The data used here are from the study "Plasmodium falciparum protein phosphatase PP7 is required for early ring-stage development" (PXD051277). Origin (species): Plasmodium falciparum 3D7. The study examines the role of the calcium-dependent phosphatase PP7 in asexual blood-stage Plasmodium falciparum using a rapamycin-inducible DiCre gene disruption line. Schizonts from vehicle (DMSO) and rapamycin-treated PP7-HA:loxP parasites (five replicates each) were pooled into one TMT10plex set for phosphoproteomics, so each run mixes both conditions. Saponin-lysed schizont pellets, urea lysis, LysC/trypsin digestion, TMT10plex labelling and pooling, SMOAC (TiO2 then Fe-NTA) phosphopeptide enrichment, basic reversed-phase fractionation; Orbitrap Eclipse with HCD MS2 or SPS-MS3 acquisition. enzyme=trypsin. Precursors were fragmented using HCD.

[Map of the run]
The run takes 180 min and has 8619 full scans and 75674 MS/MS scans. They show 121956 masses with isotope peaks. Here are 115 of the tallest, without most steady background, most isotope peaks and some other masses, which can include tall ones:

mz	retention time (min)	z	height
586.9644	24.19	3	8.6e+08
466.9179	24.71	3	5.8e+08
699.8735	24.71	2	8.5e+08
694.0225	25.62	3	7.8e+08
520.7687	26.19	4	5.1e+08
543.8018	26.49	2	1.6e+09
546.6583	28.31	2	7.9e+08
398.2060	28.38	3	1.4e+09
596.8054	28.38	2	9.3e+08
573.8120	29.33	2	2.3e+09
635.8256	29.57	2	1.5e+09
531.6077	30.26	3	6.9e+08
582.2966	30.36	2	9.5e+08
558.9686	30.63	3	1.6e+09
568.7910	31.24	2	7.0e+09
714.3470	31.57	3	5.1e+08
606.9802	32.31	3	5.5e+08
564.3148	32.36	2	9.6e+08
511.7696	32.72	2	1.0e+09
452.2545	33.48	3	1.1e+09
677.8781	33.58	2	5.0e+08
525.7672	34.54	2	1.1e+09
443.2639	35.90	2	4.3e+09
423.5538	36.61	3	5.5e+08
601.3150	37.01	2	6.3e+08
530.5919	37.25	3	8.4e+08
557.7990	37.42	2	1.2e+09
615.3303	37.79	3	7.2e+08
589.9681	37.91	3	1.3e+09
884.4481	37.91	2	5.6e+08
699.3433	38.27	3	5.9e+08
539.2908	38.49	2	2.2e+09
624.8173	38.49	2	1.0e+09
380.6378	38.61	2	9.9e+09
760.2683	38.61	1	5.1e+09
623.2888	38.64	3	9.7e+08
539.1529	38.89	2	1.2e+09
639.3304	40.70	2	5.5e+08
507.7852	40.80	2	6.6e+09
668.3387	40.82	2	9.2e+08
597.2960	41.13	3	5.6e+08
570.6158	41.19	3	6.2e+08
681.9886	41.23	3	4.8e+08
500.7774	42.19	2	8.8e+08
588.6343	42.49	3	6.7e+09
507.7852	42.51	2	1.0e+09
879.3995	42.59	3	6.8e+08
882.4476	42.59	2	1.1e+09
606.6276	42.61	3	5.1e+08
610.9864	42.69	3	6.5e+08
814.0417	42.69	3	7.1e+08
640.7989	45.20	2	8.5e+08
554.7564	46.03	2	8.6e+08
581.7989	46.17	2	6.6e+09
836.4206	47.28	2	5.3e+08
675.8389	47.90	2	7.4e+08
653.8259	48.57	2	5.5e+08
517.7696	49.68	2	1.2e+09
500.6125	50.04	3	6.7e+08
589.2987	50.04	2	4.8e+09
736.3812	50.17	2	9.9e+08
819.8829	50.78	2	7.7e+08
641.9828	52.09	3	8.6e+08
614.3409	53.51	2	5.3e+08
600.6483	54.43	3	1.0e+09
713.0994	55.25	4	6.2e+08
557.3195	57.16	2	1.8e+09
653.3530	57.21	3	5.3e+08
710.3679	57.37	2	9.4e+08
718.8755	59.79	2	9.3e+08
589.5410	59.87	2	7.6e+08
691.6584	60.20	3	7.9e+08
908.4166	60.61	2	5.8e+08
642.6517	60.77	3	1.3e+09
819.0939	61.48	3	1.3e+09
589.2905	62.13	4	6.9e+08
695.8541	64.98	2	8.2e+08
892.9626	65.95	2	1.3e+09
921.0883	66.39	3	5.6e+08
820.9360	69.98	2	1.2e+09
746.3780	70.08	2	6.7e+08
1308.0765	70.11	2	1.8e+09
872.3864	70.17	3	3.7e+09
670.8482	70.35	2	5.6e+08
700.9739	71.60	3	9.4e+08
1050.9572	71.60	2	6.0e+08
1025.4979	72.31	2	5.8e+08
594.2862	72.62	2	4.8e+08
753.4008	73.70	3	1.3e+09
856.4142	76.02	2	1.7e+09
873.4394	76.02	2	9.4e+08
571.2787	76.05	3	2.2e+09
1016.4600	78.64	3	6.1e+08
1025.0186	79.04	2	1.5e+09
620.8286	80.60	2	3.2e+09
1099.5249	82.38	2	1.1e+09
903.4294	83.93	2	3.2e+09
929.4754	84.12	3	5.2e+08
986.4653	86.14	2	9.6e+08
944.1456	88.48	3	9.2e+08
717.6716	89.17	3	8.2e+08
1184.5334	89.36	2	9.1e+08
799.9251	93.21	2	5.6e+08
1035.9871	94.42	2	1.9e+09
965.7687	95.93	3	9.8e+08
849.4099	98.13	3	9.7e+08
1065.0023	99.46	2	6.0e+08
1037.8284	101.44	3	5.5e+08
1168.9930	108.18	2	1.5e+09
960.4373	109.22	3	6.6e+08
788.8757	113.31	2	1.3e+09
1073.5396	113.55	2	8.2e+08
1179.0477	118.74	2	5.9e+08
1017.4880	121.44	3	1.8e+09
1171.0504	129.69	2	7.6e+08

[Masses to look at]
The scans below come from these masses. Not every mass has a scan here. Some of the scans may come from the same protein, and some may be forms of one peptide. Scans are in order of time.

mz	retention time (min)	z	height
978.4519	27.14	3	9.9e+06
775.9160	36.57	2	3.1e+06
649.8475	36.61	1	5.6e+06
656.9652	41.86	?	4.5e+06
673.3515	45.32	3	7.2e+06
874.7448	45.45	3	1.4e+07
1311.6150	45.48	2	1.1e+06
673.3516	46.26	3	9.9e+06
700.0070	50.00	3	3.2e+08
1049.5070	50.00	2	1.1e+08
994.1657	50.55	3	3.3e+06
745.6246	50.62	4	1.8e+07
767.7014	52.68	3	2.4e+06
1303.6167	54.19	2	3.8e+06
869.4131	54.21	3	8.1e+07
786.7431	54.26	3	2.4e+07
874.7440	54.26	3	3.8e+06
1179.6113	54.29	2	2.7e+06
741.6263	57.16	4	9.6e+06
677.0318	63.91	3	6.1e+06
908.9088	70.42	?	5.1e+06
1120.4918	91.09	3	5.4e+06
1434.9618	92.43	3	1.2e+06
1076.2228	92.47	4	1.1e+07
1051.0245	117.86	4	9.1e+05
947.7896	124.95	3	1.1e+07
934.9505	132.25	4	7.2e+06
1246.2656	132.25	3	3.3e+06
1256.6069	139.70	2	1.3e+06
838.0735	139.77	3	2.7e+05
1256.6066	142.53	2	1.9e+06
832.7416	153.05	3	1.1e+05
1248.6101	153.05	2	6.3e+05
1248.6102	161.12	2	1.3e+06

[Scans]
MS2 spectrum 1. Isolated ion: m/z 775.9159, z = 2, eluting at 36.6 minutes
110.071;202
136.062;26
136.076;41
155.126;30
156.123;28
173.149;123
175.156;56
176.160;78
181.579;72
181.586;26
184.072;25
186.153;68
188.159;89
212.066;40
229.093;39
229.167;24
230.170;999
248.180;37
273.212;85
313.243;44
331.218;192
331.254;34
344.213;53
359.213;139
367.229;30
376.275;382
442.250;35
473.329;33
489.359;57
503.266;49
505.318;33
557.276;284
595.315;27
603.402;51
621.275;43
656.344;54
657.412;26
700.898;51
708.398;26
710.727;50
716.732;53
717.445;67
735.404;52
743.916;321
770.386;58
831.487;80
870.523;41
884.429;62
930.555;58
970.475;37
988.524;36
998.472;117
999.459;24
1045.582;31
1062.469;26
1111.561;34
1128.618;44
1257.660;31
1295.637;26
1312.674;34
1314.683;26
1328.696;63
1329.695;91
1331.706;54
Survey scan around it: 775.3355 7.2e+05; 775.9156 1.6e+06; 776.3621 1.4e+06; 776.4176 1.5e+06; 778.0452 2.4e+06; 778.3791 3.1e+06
Peak identities:
376.275 → y1
489.359 → y2
603.402 → y3
717.445 → y4
831.487 → y5
930.555 → y6
1045.582 → y7
359.213 → b1
621.275 → b3
1062.469 → b7
1128.618 → y8-64
442.250 → b2-64
557.276 → b3-64
656.344 → b4-64
770.386 → b5-64
884.429 → b6-64
998.472 → b7-64
1111.561 → b8-64
331.218 → a1
743.916 → p-64^2+
230.170 → tag ion
Putative peptide: [TMT6plex]-EM[Oxidation]DVNNNIK[TMT6plex] (prob. 0.99)
Protein: FACT complex subunit (PF3D7_0517400, Q8I3T4)

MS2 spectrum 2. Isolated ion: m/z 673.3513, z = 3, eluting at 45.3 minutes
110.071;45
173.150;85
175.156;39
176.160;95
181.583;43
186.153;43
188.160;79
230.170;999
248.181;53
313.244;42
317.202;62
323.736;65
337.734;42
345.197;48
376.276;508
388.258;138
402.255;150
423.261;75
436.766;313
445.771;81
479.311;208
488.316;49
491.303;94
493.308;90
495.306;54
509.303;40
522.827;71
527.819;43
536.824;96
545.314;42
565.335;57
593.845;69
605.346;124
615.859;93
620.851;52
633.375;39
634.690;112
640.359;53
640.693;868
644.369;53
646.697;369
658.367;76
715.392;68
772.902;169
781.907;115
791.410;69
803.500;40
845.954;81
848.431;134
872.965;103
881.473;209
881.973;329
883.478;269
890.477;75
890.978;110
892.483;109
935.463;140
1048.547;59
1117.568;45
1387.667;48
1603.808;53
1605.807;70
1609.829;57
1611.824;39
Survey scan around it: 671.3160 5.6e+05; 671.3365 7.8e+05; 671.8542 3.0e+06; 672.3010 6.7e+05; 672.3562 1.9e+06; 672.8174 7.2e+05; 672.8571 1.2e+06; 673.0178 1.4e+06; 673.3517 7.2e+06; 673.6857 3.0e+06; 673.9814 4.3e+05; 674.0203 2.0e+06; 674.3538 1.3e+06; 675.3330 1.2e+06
Peak identities:
376.276 → y1
491.303 → y2
605.346 → y3
791.410 → y5
848.431 → y6
935.463 → y7
1048.547 → y8
317.202 → b1
337.734 → b2^2+
803.500 → b3
402.255 → b3^2+
1117.568 → y9-98
436.766 → b4-98^2+
493.308 → b5-98^2+
536.824 → b6-98^2+
565.335 → b7-98^2+
593.845 → b8-98^2+
658.367 → b9-98^2+
715.392 → b10-98^2+
772.902 → b11-98^2+
640.693 → p-98^3+
230.170 → tag ion
Putative peptide: [TMT6plex]-SK[TMT6plex]ES[Phospho]LSGGENDK[TMT6plex] (prob. 0.99)
Protein: Uncharacterized protein (PF3D7_0529400.1, A0A143ZXE1)

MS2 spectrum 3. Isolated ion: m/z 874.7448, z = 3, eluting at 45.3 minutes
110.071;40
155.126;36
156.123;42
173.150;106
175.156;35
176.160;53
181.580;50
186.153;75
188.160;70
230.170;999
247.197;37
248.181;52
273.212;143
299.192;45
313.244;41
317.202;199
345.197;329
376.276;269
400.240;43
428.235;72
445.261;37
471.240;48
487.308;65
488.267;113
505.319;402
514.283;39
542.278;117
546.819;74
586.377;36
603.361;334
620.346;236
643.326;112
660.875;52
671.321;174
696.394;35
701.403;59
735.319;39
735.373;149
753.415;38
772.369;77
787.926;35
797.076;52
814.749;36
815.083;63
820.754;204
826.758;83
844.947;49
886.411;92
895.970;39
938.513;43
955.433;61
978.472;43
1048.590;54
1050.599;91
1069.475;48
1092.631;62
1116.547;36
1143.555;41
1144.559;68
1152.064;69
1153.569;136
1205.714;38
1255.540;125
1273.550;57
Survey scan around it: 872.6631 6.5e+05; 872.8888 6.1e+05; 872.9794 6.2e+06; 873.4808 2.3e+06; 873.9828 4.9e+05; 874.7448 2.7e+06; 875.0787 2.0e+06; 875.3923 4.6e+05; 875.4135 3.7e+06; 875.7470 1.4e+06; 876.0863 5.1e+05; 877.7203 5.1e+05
Peak identities:
376.276 → y1
505.319 → y2
620.346 → y3
735.373 → y4
1092.631 → y5
546.819 → y5^2+
1205.714 → y6
603.361 → y6^2+
660.875 → y7^2+
696.394 → y8^2+
753.415 → y9^2+
345.197 → b1
735.319 → b4
487.308 → y2-18
787.926 → y10-98^2+
844.947 → y11-98^2+
428.235 → b2-64
542.278 → b3-64
671.321 → b4-64
772.369 → b5-64
886.411 → b6-64
317.202 → a1
586.377 → internal DIK[TMT6plex]
701.403 → internal DIK[TMT6plex]D
230.170 → tag ion
Putative peptide: [TMT6plex]-DM[Oxidation]NETNS[Phospho]NADIK[TMT6plex]DDEK[TMT6plex] (prob. 0.95)
Protein: Uncharacterized protein (PF3D7_0529400.1, A0A143ZXE1)

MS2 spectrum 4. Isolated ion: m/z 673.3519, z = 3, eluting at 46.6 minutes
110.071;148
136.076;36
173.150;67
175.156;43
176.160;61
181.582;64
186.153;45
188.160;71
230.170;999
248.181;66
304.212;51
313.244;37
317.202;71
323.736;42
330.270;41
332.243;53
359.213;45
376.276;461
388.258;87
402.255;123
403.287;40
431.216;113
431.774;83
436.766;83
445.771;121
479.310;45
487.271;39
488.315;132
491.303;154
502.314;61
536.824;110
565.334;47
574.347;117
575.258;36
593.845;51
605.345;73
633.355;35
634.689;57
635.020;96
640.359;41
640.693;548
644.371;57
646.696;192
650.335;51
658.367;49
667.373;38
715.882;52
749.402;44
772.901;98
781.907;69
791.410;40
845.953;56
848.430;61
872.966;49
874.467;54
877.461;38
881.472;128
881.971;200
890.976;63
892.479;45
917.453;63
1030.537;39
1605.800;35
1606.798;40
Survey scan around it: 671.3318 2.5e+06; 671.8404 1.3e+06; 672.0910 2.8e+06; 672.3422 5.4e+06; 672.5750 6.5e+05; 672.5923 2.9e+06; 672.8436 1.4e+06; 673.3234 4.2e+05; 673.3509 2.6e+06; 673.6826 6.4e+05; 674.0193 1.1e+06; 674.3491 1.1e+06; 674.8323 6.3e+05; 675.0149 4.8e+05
The same precursor as scan 2. A modification may sit on another residue here, which would move the fragments between the two sites. Recurring here: that scan's b1, b3^2+, y1, y2, y3, y5 and y6.
Peak identities:
376.276 → y1
491.303 → y2
605.345 → y3
791.410 → y5
848.430 → y6
317.202 → b1
402.255 → b3^2+
445.771 → b4^2+
502.314 → b5^2+
917.453 → y7-98
1030.537 → y8-98
436.766 → b4-18^2+
536.824 → b6-98^2+
565.334 → b7-98^2+
593.845 → b8-98^2+
658.367 → b9-98^2+
772.901 → b11-98^2+
640.693 → p-98^3+
230.170 → tag ion
Putative peptide: [TMT6plex]-SK[TMT6plex]ESLS[Phospho]GGENDK[TMT6plex] (prob. 0.98)
Protein: Uncharacterized protein (PF3D7_0529400.1, A0A143ZXE1)

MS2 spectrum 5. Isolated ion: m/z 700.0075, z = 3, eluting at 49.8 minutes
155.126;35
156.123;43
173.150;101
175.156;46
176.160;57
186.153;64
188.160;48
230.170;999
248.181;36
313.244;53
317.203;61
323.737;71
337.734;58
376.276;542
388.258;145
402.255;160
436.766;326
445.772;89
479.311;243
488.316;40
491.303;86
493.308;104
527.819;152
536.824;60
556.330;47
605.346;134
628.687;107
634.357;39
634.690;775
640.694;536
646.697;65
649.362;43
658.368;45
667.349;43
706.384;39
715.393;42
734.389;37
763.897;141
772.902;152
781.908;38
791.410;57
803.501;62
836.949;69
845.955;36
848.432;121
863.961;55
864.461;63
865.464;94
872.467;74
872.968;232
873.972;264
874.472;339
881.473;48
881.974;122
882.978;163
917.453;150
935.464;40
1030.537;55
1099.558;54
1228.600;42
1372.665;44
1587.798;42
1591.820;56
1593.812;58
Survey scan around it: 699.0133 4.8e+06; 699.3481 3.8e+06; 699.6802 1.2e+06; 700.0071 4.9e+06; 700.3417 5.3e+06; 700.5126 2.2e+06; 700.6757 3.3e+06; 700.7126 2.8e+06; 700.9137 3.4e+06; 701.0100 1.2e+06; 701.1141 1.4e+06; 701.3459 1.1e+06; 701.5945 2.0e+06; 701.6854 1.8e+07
Relative to scan 4, this peptide measures about 79.97 Da heavier. The peaks in common include that scan's b1, b3^2+, y1, y2, y3, y5 and y6.
Peak identities:
376.276 → y1
491.303 → y2
605.346 → y3
734.389 → y4
791.410 → y5
848.432 → y6
317.203 → b1
337.734 → b2^2+
803.501 → b3
402.255 → b3^2+
917.453 → y7-98
1030.537 → y8-98
436.766 → b4-98^2+
493.308 → b5-98^2+
667.349 → p-98^3+
230.170 → tag ion
Putative peptide: [TMT6plex]-SK[TMT6plex]ES[Phospho]LS[Phospho]GGENDK[TMT6plex] (prob. 0.99)
Protein: Uncharacterized protein (PF3D7_0529400.1, A0A143ZXE1)

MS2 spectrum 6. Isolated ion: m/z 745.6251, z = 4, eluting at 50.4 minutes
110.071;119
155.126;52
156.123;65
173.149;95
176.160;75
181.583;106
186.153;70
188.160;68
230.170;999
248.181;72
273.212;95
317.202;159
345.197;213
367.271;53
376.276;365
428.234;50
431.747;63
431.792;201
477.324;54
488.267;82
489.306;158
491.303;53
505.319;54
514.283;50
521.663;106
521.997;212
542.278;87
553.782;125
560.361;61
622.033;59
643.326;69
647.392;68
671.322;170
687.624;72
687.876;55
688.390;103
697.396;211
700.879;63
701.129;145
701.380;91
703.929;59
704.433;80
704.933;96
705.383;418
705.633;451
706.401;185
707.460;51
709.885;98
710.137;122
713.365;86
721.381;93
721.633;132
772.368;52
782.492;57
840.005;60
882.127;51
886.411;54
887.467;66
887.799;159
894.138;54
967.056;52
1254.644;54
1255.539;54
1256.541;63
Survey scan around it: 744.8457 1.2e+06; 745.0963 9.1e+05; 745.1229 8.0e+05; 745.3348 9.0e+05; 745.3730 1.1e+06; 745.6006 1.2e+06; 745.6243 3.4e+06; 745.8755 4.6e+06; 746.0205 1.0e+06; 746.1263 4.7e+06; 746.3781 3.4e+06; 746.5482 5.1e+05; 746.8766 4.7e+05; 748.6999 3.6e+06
Peak identities:
376.276 → y1
367.271 → y2^2+
431.792 → y3^2+
489.306 → y4^2+
521.663 → y7^3+
345.197 → b1
967.056 → y11-17^2+
428.234 → b2-64
542.278 → b3-64
671.322 → b4-64
317.202 → a1
230.170 → tag ion
Putative peptide: [TMT6plex]-DM[Oxidation]NET[Phospho]NSNADIK[TMT6plex]DDEK[TMT6plex]K[TMT6plex] (prob. 0.50) / [TMT6plex]-DM[Oxidation]NETNS[Phospho]NADIK[TMT6plex]DDEK[TMT6plex]K[TMT6plex] (prob. 0.35)
Protein: Uncharacterized protein (PF3D7_0529400.1, A0A143ZXE1)

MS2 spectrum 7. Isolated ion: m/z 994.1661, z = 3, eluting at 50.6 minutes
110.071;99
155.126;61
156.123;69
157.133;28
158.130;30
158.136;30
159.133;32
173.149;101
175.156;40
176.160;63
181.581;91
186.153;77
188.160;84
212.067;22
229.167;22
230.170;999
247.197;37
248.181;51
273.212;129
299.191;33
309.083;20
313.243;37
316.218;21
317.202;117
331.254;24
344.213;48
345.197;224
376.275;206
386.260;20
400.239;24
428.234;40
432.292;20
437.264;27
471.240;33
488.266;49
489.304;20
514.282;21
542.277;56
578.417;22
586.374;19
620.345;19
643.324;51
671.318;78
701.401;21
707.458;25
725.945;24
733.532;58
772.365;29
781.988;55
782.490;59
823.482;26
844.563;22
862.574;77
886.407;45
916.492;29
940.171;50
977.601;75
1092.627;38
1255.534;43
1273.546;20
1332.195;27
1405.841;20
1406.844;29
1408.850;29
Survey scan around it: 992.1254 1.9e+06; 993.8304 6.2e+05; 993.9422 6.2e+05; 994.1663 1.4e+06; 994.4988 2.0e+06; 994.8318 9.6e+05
Peak identities:
376.275 → y1
733.532 → y2
862.574 → y3
977.601 → y4
489.304 → y4^2+
1092.627 → y5
781.988 → y7^2+
345.197 → b1
844.563 → y3-18
428.234 → b2-64
542.277 → b3-64
671.318 → b4-64
317.202 → a1
586.374 → internal DIK[TMT6plex]
701.401 → internal DIK[TMT6plex]D
230.170 → tag ion
782.490 → y7^2+ 13C
Putative peptide: [TMT6plex]-DM[Oxidation]NET[Phospho]NSNADIK[TMT6plex]DDEK[TMT6plex]K[TMT6plex] isolated at M+1 (prob. 0.50) / [TMT6plex]-DM[Oxidation]NETNS[Phospho]NADIK[TMT6plex]DDEK[TMT6plex]K[TMT6plex] isolated at M+1 (prob. 0.35)
Protein: Uncharacterized protein (PF3D7_0529400.1, A0A143ZXE1)

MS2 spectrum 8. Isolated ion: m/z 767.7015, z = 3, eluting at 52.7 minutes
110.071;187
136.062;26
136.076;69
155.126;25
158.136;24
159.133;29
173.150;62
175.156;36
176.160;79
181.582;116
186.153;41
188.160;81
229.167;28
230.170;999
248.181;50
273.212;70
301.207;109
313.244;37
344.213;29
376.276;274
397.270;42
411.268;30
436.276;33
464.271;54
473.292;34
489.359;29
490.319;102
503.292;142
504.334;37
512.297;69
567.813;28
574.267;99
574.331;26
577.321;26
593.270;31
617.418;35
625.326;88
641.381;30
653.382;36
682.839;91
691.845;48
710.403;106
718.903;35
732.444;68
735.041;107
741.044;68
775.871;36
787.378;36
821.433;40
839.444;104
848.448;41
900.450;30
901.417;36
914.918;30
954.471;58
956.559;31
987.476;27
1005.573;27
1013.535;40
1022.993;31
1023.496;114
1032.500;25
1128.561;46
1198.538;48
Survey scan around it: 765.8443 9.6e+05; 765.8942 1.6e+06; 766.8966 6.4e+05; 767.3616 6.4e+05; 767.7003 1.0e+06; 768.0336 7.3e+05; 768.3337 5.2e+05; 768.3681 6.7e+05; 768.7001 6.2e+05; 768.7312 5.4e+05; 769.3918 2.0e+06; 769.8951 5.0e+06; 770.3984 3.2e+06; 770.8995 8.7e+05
Peak identities:
376.276 → y1
490.319 → y2
653.382 → y3
710.403 → y4
839.444 → y5
954.471 → y6
1198.538 → y8
301.207 → b1
464.271 → b2
411.268 → b3^2+
473.292 → y2-17
821.433 → y5-18
1005.573 → b5-98
503.292 → b5-98^2+
567.813 → b6-98^2+
625.326 → b7-98^2+
682.839 → b8-98^2+
775.871 → b10-98^2+
273.212 → a1
436.276 → a2
735.041 → p-98^3+
136.076 → immonium Y
230.170 → tag ion
Putative peptide: [TMT6plex]-AYK[TMT6plex]S[Phospho]DEDDEGYNK[TMT6plex] (prob. 0.99)
Protein: FACT complex subunit (PF3D7_0517400, Q8I3T4)

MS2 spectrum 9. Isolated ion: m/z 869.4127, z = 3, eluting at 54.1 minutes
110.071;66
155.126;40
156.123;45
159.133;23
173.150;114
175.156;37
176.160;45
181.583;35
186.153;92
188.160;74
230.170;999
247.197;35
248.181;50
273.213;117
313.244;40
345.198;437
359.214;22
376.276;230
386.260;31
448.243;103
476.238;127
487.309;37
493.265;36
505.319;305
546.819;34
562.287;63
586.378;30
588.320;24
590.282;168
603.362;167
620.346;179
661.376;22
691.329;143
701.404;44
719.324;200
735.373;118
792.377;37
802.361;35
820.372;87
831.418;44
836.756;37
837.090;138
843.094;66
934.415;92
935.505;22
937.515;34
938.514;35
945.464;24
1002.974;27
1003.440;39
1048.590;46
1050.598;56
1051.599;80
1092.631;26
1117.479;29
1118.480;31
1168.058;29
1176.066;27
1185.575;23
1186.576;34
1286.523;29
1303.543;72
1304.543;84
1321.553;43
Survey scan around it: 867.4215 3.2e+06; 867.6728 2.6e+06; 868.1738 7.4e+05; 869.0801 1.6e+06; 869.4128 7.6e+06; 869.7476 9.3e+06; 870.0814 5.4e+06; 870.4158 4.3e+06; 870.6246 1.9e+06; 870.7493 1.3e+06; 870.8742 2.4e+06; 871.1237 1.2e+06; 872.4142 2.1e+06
Against scan 3, this peptide measures about 16.00 Da lighter. Shared peaks include that scan's b1, y1, y2, y3, y4, y5, y5^2+ and y6^2+. Shifted by that mass: scan 3's b4 to 719.324.
Peak identities:
376.276 → y1
505.319 → y2
620.346 → y3
735.373 → y4
1092.631 → y5
546.819 → y5^2+
603.362 → y6^2+
345.198 → b1
476.238 → b2
590.282 → b3
719.324 → b4
820.372 → b5
934.415 → b6
487.309 → y2-18
802.361 → b5-18
1003.440 → b7-98
1117.479 → b8-98
1303.543 → b10-98
448.243 → a2
562.287 → a3
691.329 → a4
792.377 → a5
836.756 → p-98^3+
586.378 → internal DIK[TMT6plex]
588.320 → internal K[TMT6plex]DD
701.404 → internal DIK[TMT6plex]D
230.170 → tag ion
1118.480 → b8-98 13C
1304.543 → b10-98 13C
Putative peptide: [TMT6plex]-DMNETNS[Phospho]NADIK[TMT6plex]DDEK[TMT6plex] (prob. 0.99)
Protein: Uncharacterized protein (PF3D7_0529400.1, A0A143ZXE1)

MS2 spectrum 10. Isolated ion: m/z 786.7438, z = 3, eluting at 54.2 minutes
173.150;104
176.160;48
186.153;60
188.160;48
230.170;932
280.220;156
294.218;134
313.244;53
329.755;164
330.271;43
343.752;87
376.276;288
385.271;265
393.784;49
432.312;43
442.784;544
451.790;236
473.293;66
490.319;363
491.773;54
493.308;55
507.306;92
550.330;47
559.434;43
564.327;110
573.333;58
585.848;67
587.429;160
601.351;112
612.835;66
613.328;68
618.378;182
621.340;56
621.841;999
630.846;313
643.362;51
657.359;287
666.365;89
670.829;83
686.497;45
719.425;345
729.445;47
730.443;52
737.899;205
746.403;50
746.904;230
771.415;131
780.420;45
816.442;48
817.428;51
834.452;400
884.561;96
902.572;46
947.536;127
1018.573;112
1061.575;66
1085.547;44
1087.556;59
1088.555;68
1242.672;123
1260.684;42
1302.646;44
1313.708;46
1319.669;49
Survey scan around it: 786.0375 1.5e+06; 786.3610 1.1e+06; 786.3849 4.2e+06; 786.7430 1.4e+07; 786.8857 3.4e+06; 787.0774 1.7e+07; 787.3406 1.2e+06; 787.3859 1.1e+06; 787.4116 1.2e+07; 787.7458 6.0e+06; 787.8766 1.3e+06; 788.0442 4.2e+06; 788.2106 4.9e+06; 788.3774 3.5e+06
Peak identities:
376.276 → y1
490.319 → y2
618.378 → y3
719.425 → y4
834.452 → y5
947.536 → y6
1018.573 → y7
587.429 → b1
294.218 → b1^2+
686.497 → b2
343.752 → b2^2+
491.773 → b4^2+
670.829 → b7^2+
473.293 → y2-17
601.351 → y3-17
816.442 → y5-18
817.428 → y5-17
385.271 → b3-98^2+
884.561 → b4-98
442.784 → b4-98^2+
507.306 → b5-98^2+
564.327 → b6-98^2+
1242.672 → b7-98
621.841 → b7-98^2+
1313.708 → b8-98
657.359 → b8-98^2+
771.415 → b10-98^2+
559.434 → a1
230.170 → tag ion
Putative peptide: [TMT6plex]-K[TMT6plex]VT[Phospho]DENDAIDTQNK[TMT6plex] (prob. 0.99)
Protein: Uncharacterized protein (PF3D7_0529400.1, A0A143ZXE1)

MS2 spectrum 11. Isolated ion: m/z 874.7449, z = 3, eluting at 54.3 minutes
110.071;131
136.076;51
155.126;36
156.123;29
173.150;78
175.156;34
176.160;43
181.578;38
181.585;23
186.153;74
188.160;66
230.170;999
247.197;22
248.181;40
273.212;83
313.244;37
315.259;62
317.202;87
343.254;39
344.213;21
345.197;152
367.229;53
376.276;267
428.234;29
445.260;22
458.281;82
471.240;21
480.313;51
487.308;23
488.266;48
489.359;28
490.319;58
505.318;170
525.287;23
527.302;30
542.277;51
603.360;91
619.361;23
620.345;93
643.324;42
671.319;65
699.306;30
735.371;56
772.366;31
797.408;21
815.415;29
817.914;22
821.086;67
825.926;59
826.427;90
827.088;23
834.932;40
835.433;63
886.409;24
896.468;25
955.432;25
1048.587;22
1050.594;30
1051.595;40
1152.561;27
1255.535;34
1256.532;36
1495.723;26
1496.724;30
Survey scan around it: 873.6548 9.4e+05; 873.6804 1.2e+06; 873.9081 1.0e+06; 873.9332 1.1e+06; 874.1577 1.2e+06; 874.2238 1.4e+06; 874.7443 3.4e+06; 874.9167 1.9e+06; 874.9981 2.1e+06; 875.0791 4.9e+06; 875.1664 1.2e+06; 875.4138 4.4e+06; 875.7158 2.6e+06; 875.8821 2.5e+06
Peak identities:
376.276 → y1
505.318 → y2
620.345 → y3
735.371 → y4
603.360 → y6^2+
345.197 → b1
487.308 → y2-18
428.234 → b2-64
542.277 → b3-64
671.319 → b4-64
317.202 → a1
230.170 → tag ion
Putative peptide: [TMT6plex]-DM[Oxidation]NET[Phospho]NSNADIK[TMT6plex]DDEK[TMT6plex] (prob. 0.50) / [TMT6plex]-DM[Oxidation]NETNS[Phospho]NADIK[TMT6plex]DDEK[TMT6plex] (prob. 0.40)
Protein: Uncharacterized protein (PF3D7_0529400.1, A0A143ZXE1)

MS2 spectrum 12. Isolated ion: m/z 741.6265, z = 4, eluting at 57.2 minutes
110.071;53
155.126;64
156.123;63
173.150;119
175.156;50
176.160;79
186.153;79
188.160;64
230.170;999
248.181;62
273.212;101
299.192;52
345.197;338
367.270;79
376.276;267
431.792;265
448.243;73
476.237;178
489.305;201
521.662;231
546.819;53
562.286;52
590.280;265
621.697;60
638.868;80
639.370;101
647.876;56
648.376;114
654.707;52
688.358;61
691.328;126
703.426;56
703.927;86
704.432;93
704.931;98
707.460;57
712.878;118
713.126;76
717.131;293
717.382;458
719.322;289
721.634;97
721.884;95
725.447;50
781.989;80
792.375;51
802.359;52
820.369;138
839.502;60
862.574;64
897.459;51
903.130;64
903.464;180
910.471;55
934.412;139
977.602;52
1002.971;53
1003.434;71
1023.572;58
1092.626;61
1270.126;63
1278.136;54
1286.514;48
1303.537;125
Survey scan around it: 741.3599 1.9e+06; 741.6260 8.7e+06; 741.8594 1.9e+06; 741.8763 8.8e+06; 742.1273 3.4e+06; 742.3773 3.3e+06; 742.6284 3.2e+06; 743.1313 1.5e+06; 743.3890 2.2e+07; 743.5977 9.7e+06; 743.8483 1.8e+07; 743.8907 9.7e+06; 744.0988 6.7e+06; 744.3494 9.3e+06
Compared with scan 9, this peptide measures about 357.26 Da heavier. Recurring here: that scan's b1, b2, b3, b4, b5, b6 and y1. Moved by the same mass, divided by the ion's charge: that scan's y2 to 862.574 (y3 here), y3 to 977.602 (y4 here), y4 to 1092.626 (y5 here), y5^2+ to 725.447 (y6^2+ here), y6^2+ to 781.989 (y7^2+ here).
Peak identities:
376.276 → y1
367.270 → y2^2+
862.574 → y3
431.792 → y3^2+
977.602 → y4
489.305 → y4^2+
1092.626 → y5
546.819 → y5^2+
725.447 → y6^2+
781.989 → y7^2+
521.662 → y7^3+
839.502 → y8^2+
621.697 → y10^3+
345.197 → b1
476.237 → b2
590.280 → b3
719.322 → b4
820.369 → b5
934.412 → b6
1023.572 → y12-98^2+
802.359 → b5-18
1003.434 → b7-98
1303.537 → b10-98
448.243 → a2
562.286 → a3
691.328 → a4
792.375 → a5
717.131 → p-98^4+
230.170 → tag ion
717.382 → p-98^4+ 13C
Putative peptide: [TMT6plex]-DMNETNS[Phospho]NADIK[TMT6plex]DDEK[TMT6plex]K[TMT6plex] (prob. 0.99)
Protein: Uncharacterized protein (PF3D7_0529400.1, A0A143ZXE1)

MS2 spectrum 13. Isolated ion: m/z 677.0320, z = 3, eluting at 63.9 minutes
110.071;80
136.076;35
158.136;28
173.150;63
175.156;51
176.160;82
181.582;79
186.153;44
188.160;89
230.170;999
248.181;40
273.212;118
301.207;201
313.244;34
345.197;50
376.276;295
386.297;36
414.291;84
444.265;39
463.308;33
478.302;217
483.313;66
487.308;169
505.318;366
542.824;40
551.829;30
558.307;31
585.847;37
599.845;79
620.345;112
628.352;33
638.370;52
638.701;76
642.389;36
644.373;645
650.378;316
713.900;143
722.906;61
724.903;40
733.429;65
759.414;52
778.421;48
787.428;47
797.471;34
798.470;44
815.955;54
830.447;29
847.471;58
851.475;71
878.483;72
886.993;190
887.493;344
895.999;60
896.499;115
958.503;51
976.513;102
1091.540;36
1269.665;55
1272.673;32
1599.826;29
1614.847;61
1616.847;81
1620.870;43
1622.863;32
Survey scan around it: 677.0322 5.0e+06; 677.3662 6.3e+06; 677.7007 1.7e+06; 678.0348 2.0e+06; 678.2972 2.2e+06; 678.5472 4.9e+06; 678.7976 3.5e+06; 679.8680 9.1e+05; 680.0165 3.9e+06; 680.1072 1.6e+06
Peak identities:
376.276 → y1
505.318 → y2
620.345 → y3
733.429 → y4
847.471 → y5
976.513 → y6
1091.540 → y7
724.903 → y8^2+
301.207 → b1
414.291 → b2
487.308 → y2-18
830.447 → y5-17
958.503 → y6-18
759.414 → y9-98^2+
815.955 → y10-98^2+
483.313 → b3-98
478.302 → b5-98^2+
542.824 → b6-98^2+
599.845 → b7-98^2+
713.900 → b9-98^2+
778.421 → b10-98^2+
273.212 → a1
386.297 → a2
644.373 → p-98^3+
230.170 → tag ion
Putative peptide: [TMT6plex]-ALS[Phospho]K[TMT6plex]DENLDEK[TMT6plex] (prob. 0.99)
Protein: Uncharacterized protein (PF3D7_0529400.1, A0A143ZXE1)

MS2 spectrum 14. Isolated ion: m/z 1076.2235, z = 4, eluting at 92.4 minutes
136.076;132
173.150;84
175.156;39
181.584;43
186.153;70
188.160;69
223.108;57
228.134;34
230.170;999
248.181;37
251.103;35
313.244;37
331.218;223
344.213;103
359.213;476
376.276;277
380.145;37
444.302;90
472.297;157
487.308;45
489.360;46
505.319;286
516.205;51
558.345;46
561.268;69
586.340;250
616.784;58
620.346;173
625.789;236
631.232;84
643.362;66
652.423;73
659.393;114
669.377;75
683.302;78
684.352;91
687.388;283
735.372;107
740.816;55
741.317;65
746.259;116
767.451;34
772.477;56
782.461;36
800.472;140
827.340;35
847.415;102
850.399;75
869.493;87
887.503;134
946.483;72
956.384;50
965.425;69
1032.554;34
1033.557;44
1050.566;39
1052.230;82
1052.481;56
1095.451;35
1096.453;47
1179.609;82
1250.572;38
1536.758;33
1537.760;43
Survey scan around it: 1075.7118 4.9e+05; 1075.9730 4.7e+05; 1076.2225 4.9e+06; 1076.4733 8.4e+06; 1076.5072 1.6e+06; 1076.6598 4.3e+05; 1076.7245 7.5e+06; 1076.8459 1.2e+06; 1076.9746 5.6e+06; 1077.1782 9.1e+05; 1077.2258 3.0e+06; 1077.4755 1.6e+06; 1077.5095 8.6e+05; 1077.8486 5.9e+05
Peak identities:
376.276 → y1
505.319 → y2
620.346 → y3
735.372 → y4
850.399 → y5
965.425 → y6
561.268 → y7^2+
1250.572 → y8
625.789 → y8^2+
683.302 → y9^2+
740.816 → y10^2+
359.213 → b1
472.297 → b2
586.340 → b3
687.388 → b4
800.472 → b5
887.503 → b6
1050.566 → b7
1179.609 → b8
1536.758 → b11
487.308 → y2-18
616.784 → y8-18^2+
669.377 → b4-18
782.461 → b5-18
869.493 → b6-18
1032.554 → b7-18
331.218 → a1
444.302 → a2
558.345 → a3
659.393 → a4
772.477 → a5
223.108 → internal SY-28
228.134 → internal IN
251.103 → internal SY
380.145 → internal SYE
516.205 → internal DDER
136.076 → immonium Y
230.170 → tag ion
741.317 → y10^2+ 13C
1033.557 → b7-18 13C
1537.760 → b11 13C
Putative peptide: [TMT6plex]-EINTISYELEDTK[TMT6plex]S[Phospho]DDEEGDDDERDDDDEK[TMT6plex] (prob. 0.60) / [TMT6plex]-EINTISYELEDT[Phospho]K[TMT6plex]SDDEEGDDDERDDDDEK[TMT6plex] (prob. 0.35)
Protein: FACT complex subunit (PF3D7_0517400, Q8I3T4)

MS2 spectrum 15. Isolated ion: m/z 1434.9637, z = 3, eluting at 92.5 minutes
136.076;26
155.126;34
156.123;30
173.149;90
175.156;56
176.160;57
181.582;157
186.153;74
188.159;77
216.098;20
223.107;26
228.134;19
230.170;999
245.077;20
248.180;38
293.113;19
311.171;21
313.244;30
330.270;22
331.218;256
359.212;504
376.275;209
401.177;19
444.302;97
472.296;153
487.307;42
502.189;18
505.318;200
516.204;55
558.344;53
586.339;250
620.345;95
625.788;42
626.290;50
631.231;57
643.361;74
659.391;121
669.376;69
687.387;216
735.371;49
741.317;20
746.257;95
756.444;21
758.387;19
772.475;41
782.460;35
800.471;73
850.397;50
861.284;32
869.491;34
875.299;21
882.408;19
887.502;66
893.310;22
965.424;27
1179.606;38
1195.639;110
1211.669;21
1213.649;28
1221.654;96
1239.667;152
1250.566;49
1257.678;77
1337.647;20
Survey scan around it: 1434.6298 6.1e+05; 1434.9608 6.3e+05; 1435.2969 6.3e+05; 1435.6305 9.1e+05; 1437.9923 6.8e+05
Peak identities:
376.275 → y1
505.318 → y2
620.345 → y3
735.371 → y4
850.397 → y5
965.424 → y6
1250.566 → y8
625.788 → y8^2+
359.212 → b1
472.296 → b2
586.339 → b3
687.387 → b4
800.471 → b5
887.502 → b6
1179.606 → b8
487.307 → y2-18
669.376 → b4-18
782.460 → b5-18
869.491 → b6-18
331.218 → a1
444.302 → a2
558.344 → a3
659.391 → a4
772.475 → a5
216.098 → internal NT
228.134 → internal IN
245.077 → internal ED
293.113 → internal YE
401.177 → internal DER
502.189 → internal RDDD
516.204 → internal DDER
136.076 → immonium Y
230.170 → tag ion
626.290 → y8^2+ 13C
Putative peptide: [TMT6plex]-EINTISYELEDTK[TMT6plex]S[Phospho]DDEEGDDDERDDDDEK[TMT6plex] isolated at M+1 (prob. 0.50) / [TMT6plex]-EINTISYELEDT[Phospho]K[TMT6plex]SDDEEGDDDERDDDDEK[TMT6plex] isolated at M+1 (prob. 0.35) / [TMT6plex]-EINTISY[Phospho]ELEDTK[TMT6plex]SDDEEGDDDERDDDDEK[TMT6plex] isolated at M+1 (prob. 0.05)
Protein: FACT complex subunit (PF3D7_0517400, Q8I3T4)

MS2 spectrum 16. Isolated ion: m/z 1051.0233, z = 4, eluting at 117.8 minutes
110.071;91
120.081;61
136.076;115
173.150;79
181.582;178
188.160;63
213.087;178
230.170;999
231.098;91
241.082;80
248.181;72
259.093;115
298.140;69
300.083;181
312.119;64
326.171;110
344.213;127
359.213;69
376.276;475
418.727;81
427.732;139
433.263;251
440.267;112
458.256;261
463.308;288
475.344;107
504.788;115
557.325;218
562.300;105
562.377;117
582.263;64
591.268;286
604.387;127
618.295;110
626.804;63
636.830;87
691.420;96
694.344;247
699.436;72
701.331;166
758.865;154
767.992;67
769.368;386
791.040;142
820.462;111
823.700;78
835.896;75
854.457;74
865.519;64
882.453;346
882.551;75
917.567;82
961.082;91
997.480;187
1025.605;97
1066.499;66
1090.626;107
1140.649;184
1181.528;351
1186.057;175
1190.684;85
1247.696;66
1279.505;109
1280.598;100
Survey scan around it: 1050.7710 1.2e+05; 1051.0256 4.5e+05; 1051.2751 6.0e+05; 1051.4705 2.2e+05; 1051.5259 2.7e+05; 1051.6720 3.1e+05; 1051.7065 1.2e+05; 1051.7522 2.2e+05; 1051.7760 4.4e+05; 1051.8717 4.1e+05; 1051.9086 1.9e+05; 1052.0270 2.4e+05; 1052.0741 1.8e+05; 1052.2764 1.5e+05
Peak identities: nothing assigned
Putative peptide: unassigned

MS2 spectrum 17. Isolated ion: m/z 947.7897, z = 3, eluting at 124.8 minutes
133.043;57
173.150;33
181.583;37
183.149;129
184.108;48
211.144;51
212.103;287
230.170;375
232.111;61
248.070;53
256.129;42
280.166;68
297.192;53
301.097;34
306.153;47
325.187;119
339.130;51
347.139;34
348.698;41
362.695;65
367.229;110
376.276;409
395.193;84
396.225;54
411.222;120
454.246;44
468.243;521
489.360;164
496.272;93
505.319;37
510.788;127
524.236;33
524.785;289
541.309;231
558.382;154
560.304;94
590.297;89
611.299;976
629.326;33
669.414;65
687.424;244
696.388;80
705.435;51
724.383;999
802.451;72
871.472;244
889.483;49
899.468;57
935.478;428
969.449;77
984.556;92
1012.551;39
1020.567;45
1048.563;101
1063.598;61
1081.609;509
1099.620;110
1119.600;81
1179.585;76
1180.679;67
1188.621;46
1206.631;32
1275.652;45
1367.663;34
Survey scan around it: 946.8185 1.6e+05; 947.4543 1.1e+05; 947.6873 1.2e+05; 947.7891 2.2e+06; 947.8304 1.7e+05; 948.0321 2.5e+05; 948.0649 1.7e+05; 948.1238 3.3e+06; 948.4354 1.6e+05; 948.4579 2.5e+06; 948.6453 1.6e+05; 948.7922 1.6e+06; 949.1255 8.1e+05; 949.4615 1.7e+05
Peak identities:
376.276 → y1
489.360 → y2
367.229 → b1
496.272 → b2
611.299 → b3
306.153 → b3^2+
724.383 → b4
362.695 → b4^2+
411.222 → b5^2+
935.478 → b6
468.243 → b6^2+
1048.563 → b7
524.785 → b7^2+
1119.600 → b8
560.304 → b8^2+
1206.631 → b9
558.382 → y3-98
687.424 → y4-98
802.451 → y5-98
969.449 → y6-98
1179.585 → y8-98
590.297 → y8-98^2+
1188.621 → b9-18
696.388 → a4
1020.567 → a7
183.149 → internal IP-28
184.108 → internal PN-28
211.144 → internal IP
212.103 → internal PN
248.070 → internal SC[Carbamidomethyl]
325.187 → internal IPN
347.139 → internal SC[Carbamidomethyl]V
396.225 → internal PNIA
133.043 → immonium C(cam)
230.170 → tag ion
Putative peptide: [TMT6plex]-HEDIPNIASC[Carbamidomethyl]VVPLS[Phospho]DES[Phospho]LK[TMT6plex] (prob. 0.80) / [TMT6plex]-HEDIPNIAS[Phospho]C[Carbamidomethyl]VVPLSDES[Phospho]LK[TMT6plex] (prob. 0.20)
Protein: Uncharacterized protein (PF3D7_0529400.1, A0A143ZXE1)

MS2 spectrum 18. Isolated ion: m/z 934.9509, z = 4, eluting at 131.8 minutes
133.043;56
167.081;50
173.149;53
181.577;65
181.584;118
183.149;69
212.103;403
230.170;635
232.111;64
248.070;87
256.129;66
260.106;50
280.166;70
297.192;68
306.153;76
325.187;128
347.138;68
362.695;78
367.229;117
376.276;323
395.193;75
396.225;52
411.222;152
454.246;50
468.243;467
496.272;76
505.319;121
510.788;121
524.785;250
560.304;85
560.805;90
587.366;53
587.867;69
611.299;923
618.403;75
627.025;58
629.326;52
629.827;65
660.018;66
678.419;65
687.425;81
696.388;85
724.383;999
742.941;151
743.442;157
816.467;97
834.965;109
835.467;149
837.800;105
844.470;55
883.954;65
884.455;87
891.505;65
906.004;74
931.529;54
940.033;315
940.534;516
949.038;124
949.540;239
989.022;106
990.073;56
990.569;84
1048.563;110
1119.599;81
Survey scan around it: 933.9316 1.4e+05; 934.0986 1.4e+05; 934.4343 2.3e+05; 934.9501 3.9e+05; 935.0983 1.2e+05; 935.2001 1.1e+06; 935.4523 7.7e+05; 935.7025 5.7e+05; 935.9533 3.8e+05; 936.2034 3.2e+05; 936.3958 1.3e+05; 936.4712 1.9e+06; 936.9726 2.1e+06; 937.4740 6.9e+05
Peak identities:
376.276 → y1
505.319 → y2
618.403 → y3
367.229 → b1
496.272 → b2
611.299 → b3
306.153 → b3^2+
724.383 → b4
362.695 → b4^2+
411.222 → b5^2+
468.243 → b6^2+
1048.563 → b7
524.785 → b7^2+
1119.599 → b8
560.304 → b8^2+
687.425 → y4-98
816.467 → y5-98
587.366 → y6-98^2+
696.388 → a4
212.103 → internal PN
232.111 → internal C[Carbamidomethyl]V-28
260.106 → internal C[Carbamidomethyl]V
325.187 → internal IPN
396.225 → internal PNIA
133.043 → immonium C(cam)
230.170 → tag ion
560.805 → b8^2+ 13C
587.867 → y6-98^2+ 13C
Putative peptide: [TMT6plex]-HEDIPNIAS[Phospho]C[Carbamidomethyl]VVPLS[Phospho]DESLK[TMT6plex]ES[Phospho]LEK[TMT6plex] (prob. 0.35) / [TMT6plex]-HEDIPNIASC[Carbamidomethyl]VVPLS[Phospho]DES[Phospho]LK[TMT6plex]ES[Phospho]LEK[TMT6plex] (prob. 0.30) / [TMT6plex]-HEDIPNIAS[Phospho]C[Carbamidomethyl]VVPLSDES[Phospho]LK[TMT6plex]ES[Phospho]LEK[TMT6plex] (prob. 0.30)
Protein: Uncharacterized protein (PF3D7_0529400.1, A0A143ZXE1)

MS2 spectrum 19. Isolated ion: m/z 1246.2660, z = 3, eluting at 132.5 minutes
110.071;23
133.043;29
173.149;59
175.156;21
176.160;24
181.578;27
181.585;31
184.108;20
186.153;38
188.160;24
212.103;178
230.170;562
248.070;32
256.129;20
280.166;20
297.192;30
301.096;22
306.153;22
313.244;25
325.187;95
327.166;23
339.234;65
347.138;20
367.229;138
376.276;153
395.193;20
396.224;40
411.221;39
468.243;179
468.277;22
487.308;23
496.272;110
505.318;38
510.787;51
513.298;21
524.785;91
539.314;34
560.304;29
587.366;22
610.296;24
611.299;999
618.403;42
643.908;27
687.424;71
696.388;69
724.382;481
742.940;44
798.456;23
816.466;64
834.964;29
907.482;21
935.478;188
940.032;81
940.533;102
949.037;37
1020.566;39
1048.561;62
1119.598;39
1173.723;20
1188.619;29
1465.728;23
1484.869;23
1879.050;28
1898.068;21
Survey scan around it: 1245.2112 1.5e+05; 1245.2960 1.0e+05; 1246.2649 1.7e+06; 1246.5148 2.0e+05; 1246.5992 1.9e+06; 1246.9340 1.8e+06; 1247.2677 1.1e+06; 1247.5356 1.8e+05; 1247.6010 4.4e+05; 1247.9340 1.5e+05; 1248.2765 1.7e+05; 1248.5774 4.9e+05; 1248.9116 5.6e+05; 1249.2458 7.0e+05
Peak identities:
376.276 → y1
505.318 → y2
618.403 → y3
367.229 → b1
496.272 → b2
611.299 → b3
306.153 → b3^2+
724.382 → b4
411.221 → b5^2+
935.478 → b6
468.243 → b6^2+
1048.561 → b7
524.785 → b7^2+
1119.598 → b8
560.304 → b8^2+
1465.728 → b11
487.308 → y2-18
687.424 → y4-98
816.466 → y5-98
1173.723 → y6-98
587.366 → y6-98^2+
643.908 → y7-98^2+
1188.619 → b9-18
339.234 → a1
468.277 → a2
696.388 → a4
907.482 → a6
1020.566 → a7
184.108 → internal PN-28
212.103 → internal PN
248.070 → internal SC[Carbamidomethyl]
325.187 → internal IPN
347.138 → internal SC[Carbamidomethyl]V
396.224 → internal PNIA
110.071 → immonium H
133.043 → immonium C(cam)
230.170 → tag ion
Putative peptide: [TMT6plex]-HEDIPNIASC[Carbamidomethyl]VVPLS[Phospho]DES[Phospho]LK[TMT6plex]ES[Phospho]LEK[TMT6plex] (prob. 0.60) / [TMT6plex]-HEDIPNIAS[Phospho]C[Carbamidomethyl]VVPLS[Phospho]DESLK[TMT6plex]ES[Phospho]LEK[TMT6plex] (prob. 0.15) / [TMT6plex]-HEDIPNIAS[Phospho]C[Carbamidomethyl]VVPLSDES[Phospho]LK[TMT6plex]ES[Phospho]LEK[TMT6plex] (prob. 0.10)
Protein: Uncharacterized protein (PF3D7_0529400.1, A0A143ZXE1)

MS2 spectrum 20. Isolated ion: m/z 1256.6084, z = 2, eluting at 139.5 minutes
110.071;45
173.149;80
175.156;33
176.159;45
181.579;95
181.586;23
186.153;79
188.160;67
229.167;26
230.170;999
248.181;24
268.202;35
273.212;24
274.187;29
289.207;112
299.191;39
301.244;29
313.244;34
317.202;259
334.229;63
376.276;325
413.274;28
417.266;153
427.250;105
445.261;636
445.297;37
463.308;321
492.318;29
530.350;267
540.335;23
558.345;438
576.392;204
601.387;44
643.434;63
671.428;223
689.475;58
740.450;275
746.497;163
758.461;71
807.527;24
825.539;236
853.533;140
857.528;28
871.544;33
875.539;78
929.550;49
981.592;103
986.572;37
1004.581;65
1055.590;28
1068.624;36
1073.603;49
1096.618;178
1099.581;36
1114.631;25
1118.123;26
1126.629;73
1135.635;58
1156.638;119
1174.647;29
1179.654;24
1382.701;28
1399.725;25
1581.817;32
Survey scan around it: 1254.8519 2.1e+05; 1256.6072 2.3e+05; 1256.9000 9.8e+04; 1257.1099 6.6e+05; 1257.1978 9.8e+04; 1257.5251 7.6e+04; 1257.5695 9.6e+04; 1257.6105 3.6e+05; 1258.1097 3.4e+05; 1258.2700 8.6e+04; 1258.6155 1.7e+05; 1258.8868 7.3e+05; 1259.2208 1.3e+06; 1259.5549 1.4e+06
Peak identities:
376.276 → y1
463.308 → y2
576.392 → y3
689.475 → y4
746.497 → y5
875.539 → y6
1004.581 → y7
317.202 → b1
445.261 → b2
558.345 → b3
671.428 → b4
445.297 → y2-18
857.528 → y6-18
986.572 → y7-18
1073.603 → y8-98
427.250 → b2-18
540.335 → b3-18
740.450 → b5-98
853.533 → b6-98
981.592 → b7-98
1096.618 → b8-98
289.207 → a1
417.266 → a2
530.350 → a3
643.434 → a4
230.170 → tag ion
Putative peptide: [TMT6plex]-SQLLS[Phospho]IQDM[Oxidation]S[Phospho]EEGLLSK[TMT6plex] (prob. 0.99)
Protein: Uncharacterized protein (PF3D7_0529400.1, A0A143ZXE1)

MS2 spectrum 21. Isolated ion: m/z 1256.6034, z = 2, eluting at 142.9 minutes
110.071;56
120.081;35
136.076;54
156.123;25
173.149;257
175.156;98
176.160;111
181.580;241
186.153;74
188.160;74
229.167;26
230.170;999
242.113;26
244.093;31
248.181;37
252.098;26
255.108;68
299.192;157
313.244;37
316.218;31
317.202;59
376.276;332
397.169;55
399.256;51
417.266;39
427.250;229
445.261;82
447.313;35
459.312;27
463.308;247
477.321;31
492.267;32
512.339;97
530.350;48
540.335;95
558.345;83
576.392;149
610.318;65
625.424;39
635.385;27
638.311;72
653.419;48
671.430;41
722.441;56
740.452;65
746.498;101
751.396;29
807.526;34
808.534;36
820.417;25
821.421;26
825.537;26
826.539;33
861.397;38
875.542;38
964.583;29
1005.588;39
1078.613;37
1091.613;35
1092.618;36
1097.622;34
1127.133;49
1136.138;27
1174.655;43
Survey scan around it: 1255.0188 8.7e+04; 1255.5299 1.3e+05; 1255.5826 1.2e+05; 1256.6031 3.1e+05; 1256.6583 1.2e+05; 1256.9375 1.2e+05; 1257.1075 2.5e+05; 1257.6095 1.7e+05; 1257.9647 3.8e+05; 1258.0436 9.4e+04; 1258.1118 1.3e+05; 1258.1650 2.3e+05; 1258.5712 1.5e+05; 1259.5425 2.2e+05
The same precursor as scan 20, but 3 min later. A modification may sit on another residue here, which would move the fragments between the two sites. The peaks in common include scan 20's y1, y2, y3, y5 and y6.
Peak identities:
376.276 → y1
463.308 → y2
576.392 → y3
746.498 → y5
875.542 → y6
1091.613 → y8
397.169 → b1
638.311 → b3
751.396 → b4
1174.655 → y9-64
427.250 → b2-98
540.335 → b3-98
653.419 → b4-98
820.417 → b5-98
610.318 → a3
230.170 → tag ion
821.421 → b5-98 13C
1092.618 → y8 13C
Putative peptide: [TMT6plex]-S[Phospho]QLLS[Phospho]IQDM[Oxidation]SEEGLLSK[TMT6plex] (prob. 0.70) / [TMT6plex]-S[Phospho]QLLSIQDM[Oxidation]S[Phospho]EEGLLSK[TMT6plex] (prob. 0.25)
Protein: Uncharacterized protein (PF3D7_0529400.1, A0A143ZXE1)

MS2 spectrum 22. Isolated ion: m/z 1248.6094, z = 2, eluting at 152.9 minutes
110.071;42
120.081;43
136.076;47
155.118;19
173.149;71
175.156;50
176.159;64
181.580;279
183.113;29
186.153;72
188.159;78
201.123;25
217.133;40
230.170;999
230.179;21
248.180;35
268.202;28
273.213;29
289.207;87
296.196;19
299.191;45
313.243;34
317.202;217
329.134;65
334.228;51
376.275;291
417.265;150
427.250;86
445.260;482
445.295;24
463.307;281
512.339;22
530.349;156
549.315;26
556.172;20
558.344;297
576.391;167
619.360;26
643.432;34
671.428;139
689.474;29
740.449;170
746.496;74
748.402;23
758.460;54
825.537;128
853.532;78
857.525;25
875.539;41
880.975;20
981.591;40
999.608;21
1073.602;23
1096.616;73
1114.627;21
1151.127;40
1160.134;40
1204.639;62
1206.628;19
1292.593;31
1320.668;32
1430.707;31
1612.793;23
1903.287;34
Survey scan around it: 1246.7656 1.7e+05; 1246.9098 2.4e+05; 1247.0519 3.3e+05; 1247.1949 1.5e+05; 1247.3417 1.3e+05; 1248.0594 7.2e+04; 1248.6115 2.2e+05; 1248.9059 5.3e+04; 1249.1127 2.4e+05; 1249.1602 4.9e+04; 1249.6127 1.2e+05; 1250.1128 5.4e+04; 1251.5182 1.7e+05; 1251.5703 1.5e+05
Against scan 20, the neutral mass is about 16.00 Da lighter. The peaks in common include that scan's b3, b4, y1, y2, y3, y4, y5 and y6.
Peak identities:
376.275 → y1
463.307 → y2
576.391 → y3
689.474 → y4
746.496 → y5
875.539 → y6
317.202 → b1
445.260 → b2
558.344 → b3
671.428 → b4
445.295 → y2-18
857.525 → y6-18
1073.602 → y8-98
1204.639 → y9-98
427.250 → b2-18
740.449 → b5-98
853.532 → b6-98
981.591 → b7-98
1096.616 → b8-98
289.207 → a1
417.265 → a2
530.349 → a3
643.432 → a4
183.113 → internal LS-18
201.123 → internal LS
230.170 → tag ion
Putative peptide: [TMT6plex]-SQLLS[Phospho]IQDMS[Phospho]EEGLLSK[TMT6plex] (prob. 0.99)
Protein: Uncharacterized protein (PF3D7_0529400.1, A0A143ZXE1)

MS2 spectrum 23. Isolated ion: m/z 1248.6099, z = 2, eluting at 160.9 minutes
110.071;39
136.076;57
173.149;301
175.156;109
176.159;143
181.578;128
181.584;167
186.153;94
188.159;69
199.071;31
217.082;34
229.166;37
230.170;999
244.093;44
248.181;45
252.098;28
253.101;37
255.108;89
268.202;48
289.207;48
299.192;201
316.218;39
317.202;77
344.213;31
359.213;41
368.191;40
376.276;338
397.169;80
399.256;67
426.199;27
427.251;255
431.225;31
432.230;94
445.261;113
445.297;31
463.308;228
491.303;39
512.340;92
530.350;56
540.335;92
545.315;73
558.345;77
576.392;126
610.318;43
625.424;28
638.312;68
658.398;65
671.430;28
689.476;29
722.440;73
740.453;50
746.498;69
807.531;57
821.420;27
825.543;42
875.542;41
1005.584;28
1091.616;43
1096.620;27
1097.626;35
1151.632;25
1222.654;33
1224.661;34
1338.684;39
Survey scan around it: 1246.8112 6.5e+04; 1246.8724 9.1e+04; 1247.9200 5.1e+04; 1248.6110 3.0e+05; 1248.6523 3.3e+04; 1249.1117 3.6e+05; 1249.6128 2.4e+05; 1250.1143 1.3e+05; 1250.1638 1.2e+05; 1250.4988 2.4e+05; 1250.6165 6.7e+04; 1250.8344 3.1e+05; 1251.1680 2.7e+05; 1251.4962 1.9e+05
The same precursor as scan 22, but 8 min later. Recurring here: scan 22's b3, b4, y1, y2, y3, y4, y5 and y6.
Peak identities:
376.276 → y1
463.308 → y2
576.392 → y3
689.476 → y4
746.498 → y5
875.542 → y6
317.202 → b1
445.261 → b2
558.345 → b3
671.430 → b4
445.297 → y2-18
427.251 → b2-18
540.335 → b3-18
740.453 → b5-98
1096.620 → b8-98
289.207 → a1
530.350 → a3
230.170 → tag ion
1097.626 → b8-98 13C
Putative peptide: [TMT6plex]-SQLLS[Phospho]IQDMS[Phospho]EEGLLSK[TMT6plex] (prob. 0.75) / [TMT6plex]-S[Phospho]QLLS[Phospho]IQDMSEEGLLSK[TMT6plex] (prob. 0.15) / [TMT6plex]-S[Phospho]QLLSIQDMS[Phospho]EEGLLSK[TMT6plex] (prob. 0.10)
Protein: Uncharacterized protein (PF3D7_0529400.1, A0A143ZXE1)

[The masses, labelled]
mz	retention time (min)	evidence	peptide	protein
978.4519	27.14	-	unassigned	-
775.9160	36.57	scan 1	[TMT6plex]-EM[Oxidation]DVNNNIK[TMT6plex]	FACT complex subunit (Q8I3T4)
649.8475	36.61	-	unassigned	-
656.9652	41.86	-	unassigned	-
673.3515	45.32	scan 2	[TMT6plex]-SK[TMT6plex]ES[Phospho]LSGGENDK[TMT6plex]	Uncharacterized protein (A0A143ZXE1)
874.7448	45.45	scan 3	[TMT6plex]-DM[Oxidation]NETNS[Phospho]NADIK[TMT6plex]DDEK[TMT6plex]	Uncharacterized protein (A0A143ZXE1)
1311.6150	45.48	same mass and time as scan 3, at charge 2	[TMT6plex]-DM[Oxidation]NETNS[Phospho]NADIK[TMT6plex]DDEK[TMT6plex]	Uncharacterized protein (A0A143ZXE1)
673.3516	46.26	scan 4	[TMT6plex]-SK[TMT6plex]ESLS[Phospho]GGENDK[TMT6plex]	Uncharacterized protein (A0A143ZXE1)
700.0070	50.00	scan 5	[TMT6plex]-SK[TMT6plex]ES[Phospho]LS[Phospho]GGENDK[TMT6plex]	Uncharacterized protein (A0A143ZXE1)
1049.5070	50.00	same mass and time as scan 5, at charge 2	[TMT6plex]-SK[TMT6plex]ES[Phospho]LS[Phospho]GGENDK[TMT6plex]	Uncharacterized protein (A0A143ZXE1)
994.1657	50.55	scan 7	[TMT6plex]-DM[Oxidation]NET[Phospho]NSNADIK[TMT6plex]DDEK[TMT6plex]K[TMT6plex] isolated at M+1 (site uncertain)	Uncharacterized protein (A0A143ZXE1)
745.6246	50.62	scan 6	[TMT6plex]-DM[Oxidation]NET[Phospho]NSNADIK[TMT6plex]DDEK[TMT6plex]K[TMT6plex] (site uncertain)	Uncharacterized protein (A0A143ZXE1)
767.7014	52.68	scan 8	[TMT6plex]-AYK[TMT6plex]S[Phospho]DEDDEGYNK[TMT6plex]	FACT complex subunit (Q8I3T4)
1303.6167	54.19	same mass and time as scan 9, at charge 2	[TMT6plex]-DMNETNS[Phospho]NADIK[TMT6plex]DDEK[TMT6plex]	Uncharacterized protein (A0A143ZXE1)
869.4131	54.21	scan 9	[TMT6plex]-DMNETNS[Phospho]NADIK[TMT6plex]DDEK[TMT6plex]	Uncharacterized protein (A0A143ZXE1)
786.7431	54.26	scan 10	[TMT6plex]-K[TMT6plex]VT[Phospho]DENDAIDTQNK[TMT6plex]	Uncharacterized protein (A0A143ZXE1)
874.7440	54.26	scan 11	[TMT6plex]-DM[Oxidation]NET[Phospho]NSNADIK[TMT6plex]DDEK[TMT6plex] (site uncertain)	Uncharacterized protein (A0A143ZXE1)
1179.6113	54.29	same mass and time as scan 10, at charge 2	[TMT6plex]-K[TMT6plex]VT[Phospho]DENDAIDTQNK[TMT6plex]	Uncharacterized protein (A0A143ZXE1)
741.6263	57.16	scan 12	[TMT6plex]-DMNETNS[Phospho]NADIK[TMT6plex]DDEK[TMT6plex]K[TMT6plex]	Uncharacterized protein (A0A143ZXE1)
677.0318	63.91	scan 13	[TMT6plex]-ALS[Phospho]K[TMT6plex]DENLDEK[TMT6plex]	Uncharacterized protein (A0A143ZXE1)
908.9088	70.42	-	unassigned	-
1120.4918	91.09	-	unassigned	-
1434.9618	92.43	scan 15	[TMT6plex]-EINTISYELEDTK[TMT6plex]S[Phospho]DDEEGDDDERDDDDEK[TMT6plex] isolated at M+1 (site uncertain)	FACT complex subunit (Q8I3T4)
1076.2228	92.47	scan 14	[TMT6plex]-EINTISYELEDTK[TMT6plex]S[Phospho]DDEEGDDDERDDDDEK[TMT6plex] (site uncertain)	FACT complex subunit (Q8I3T4)
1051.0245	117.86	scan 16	unassigned	-
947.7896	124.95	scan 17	[TMT6plex]-HEDIPNIASC[Carbamidomethyl]VVPLS[Phospho]DES[Phospho]LK[TMT6plex] (site uncertain)	Uncharacterized protein (A0A143ZXE1)
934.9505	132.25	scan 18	[TMT6plex]-HEDIPNIAS[Phospho]C[Carbamidomethyl]VVPLS[Phospho]DESLK[TMT6plex]ES[Phospho]LEK[TMT6plex] (site uncertain)	Uncharacterized protein (A0A143ZXE1)
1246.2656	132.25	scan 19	[TMT6plex]-HEDIPNIASC[Carbamidomethyl]VVPLS[Phospho]DES[Phospho]LK[TMT6plex]ES[Phospho]LEK[TMT6plex] (site uncertain)	Uncharacterized protein (A0A143ZXE1)
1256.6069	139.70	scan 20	[TMT6plex]-SQLLS[Phospho]IQDM[Oxidation]S[Phospho]EEGLLSK[TMT6plex]	Uncharacterized protein (A0A143ZXE1)
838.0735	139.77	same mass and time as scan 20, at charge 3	[TMT6plex]-SQLLS[Phospho]IQDM[Oxidation]S[Phospho]EEGLLSK[TMT6plex]	Uncharacterized protein (A0A143ZXE1)
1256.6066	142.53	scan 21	[TMT6plex]-S[Phospho]QLLS[Phospho]IQDM[Oxidation]SEEGLLSK[TMT6plex] (site uncertain)	Uncharacterized protein (A0A143ZXE1)
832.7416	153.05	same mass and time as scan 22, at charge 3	[TMT6plex]-SQLLS[Phospho]IQDMS[Phospho]EEGLLSK[TMT6plex]	Uncharacterized protein (A0A143ZXE1)
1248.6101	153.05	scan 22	[TMT6plex]-SQLLS[Phospho]IQDMS[Phospho]EEGLLSK[TMT6plex]	Uncharacterized protein (A0A143ZXE1)
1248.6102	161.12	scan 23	[TMT6plex]-SQLLS[Phospho]IQDMS[Phospho]EEGLLSK[TMT6plex] (site uncertain)	Uncharacterized protein (A0A143ZXE1)

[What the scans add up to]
- Scans 1, 8, 14 and 15: 3 peptides of FACT complex subunit (PF3D7_0517400, Q8I3T4). These scans cover residues 154-162, 430-459 and 1122-1134 of its 1141 residues.
- Scans 2, 3, 4, 5, 6, 7, 9, 10, 11, 12, 13, 17, 18, 19, 20, 21, 22 and 23: 8 peptides of Uncharacterized protein (PF3D7_0529400.1, A0A143ZXE1). These scans cover residues 972-982, 1031-1067, 1485-1501 and 1548-1577 of its 1582 residues.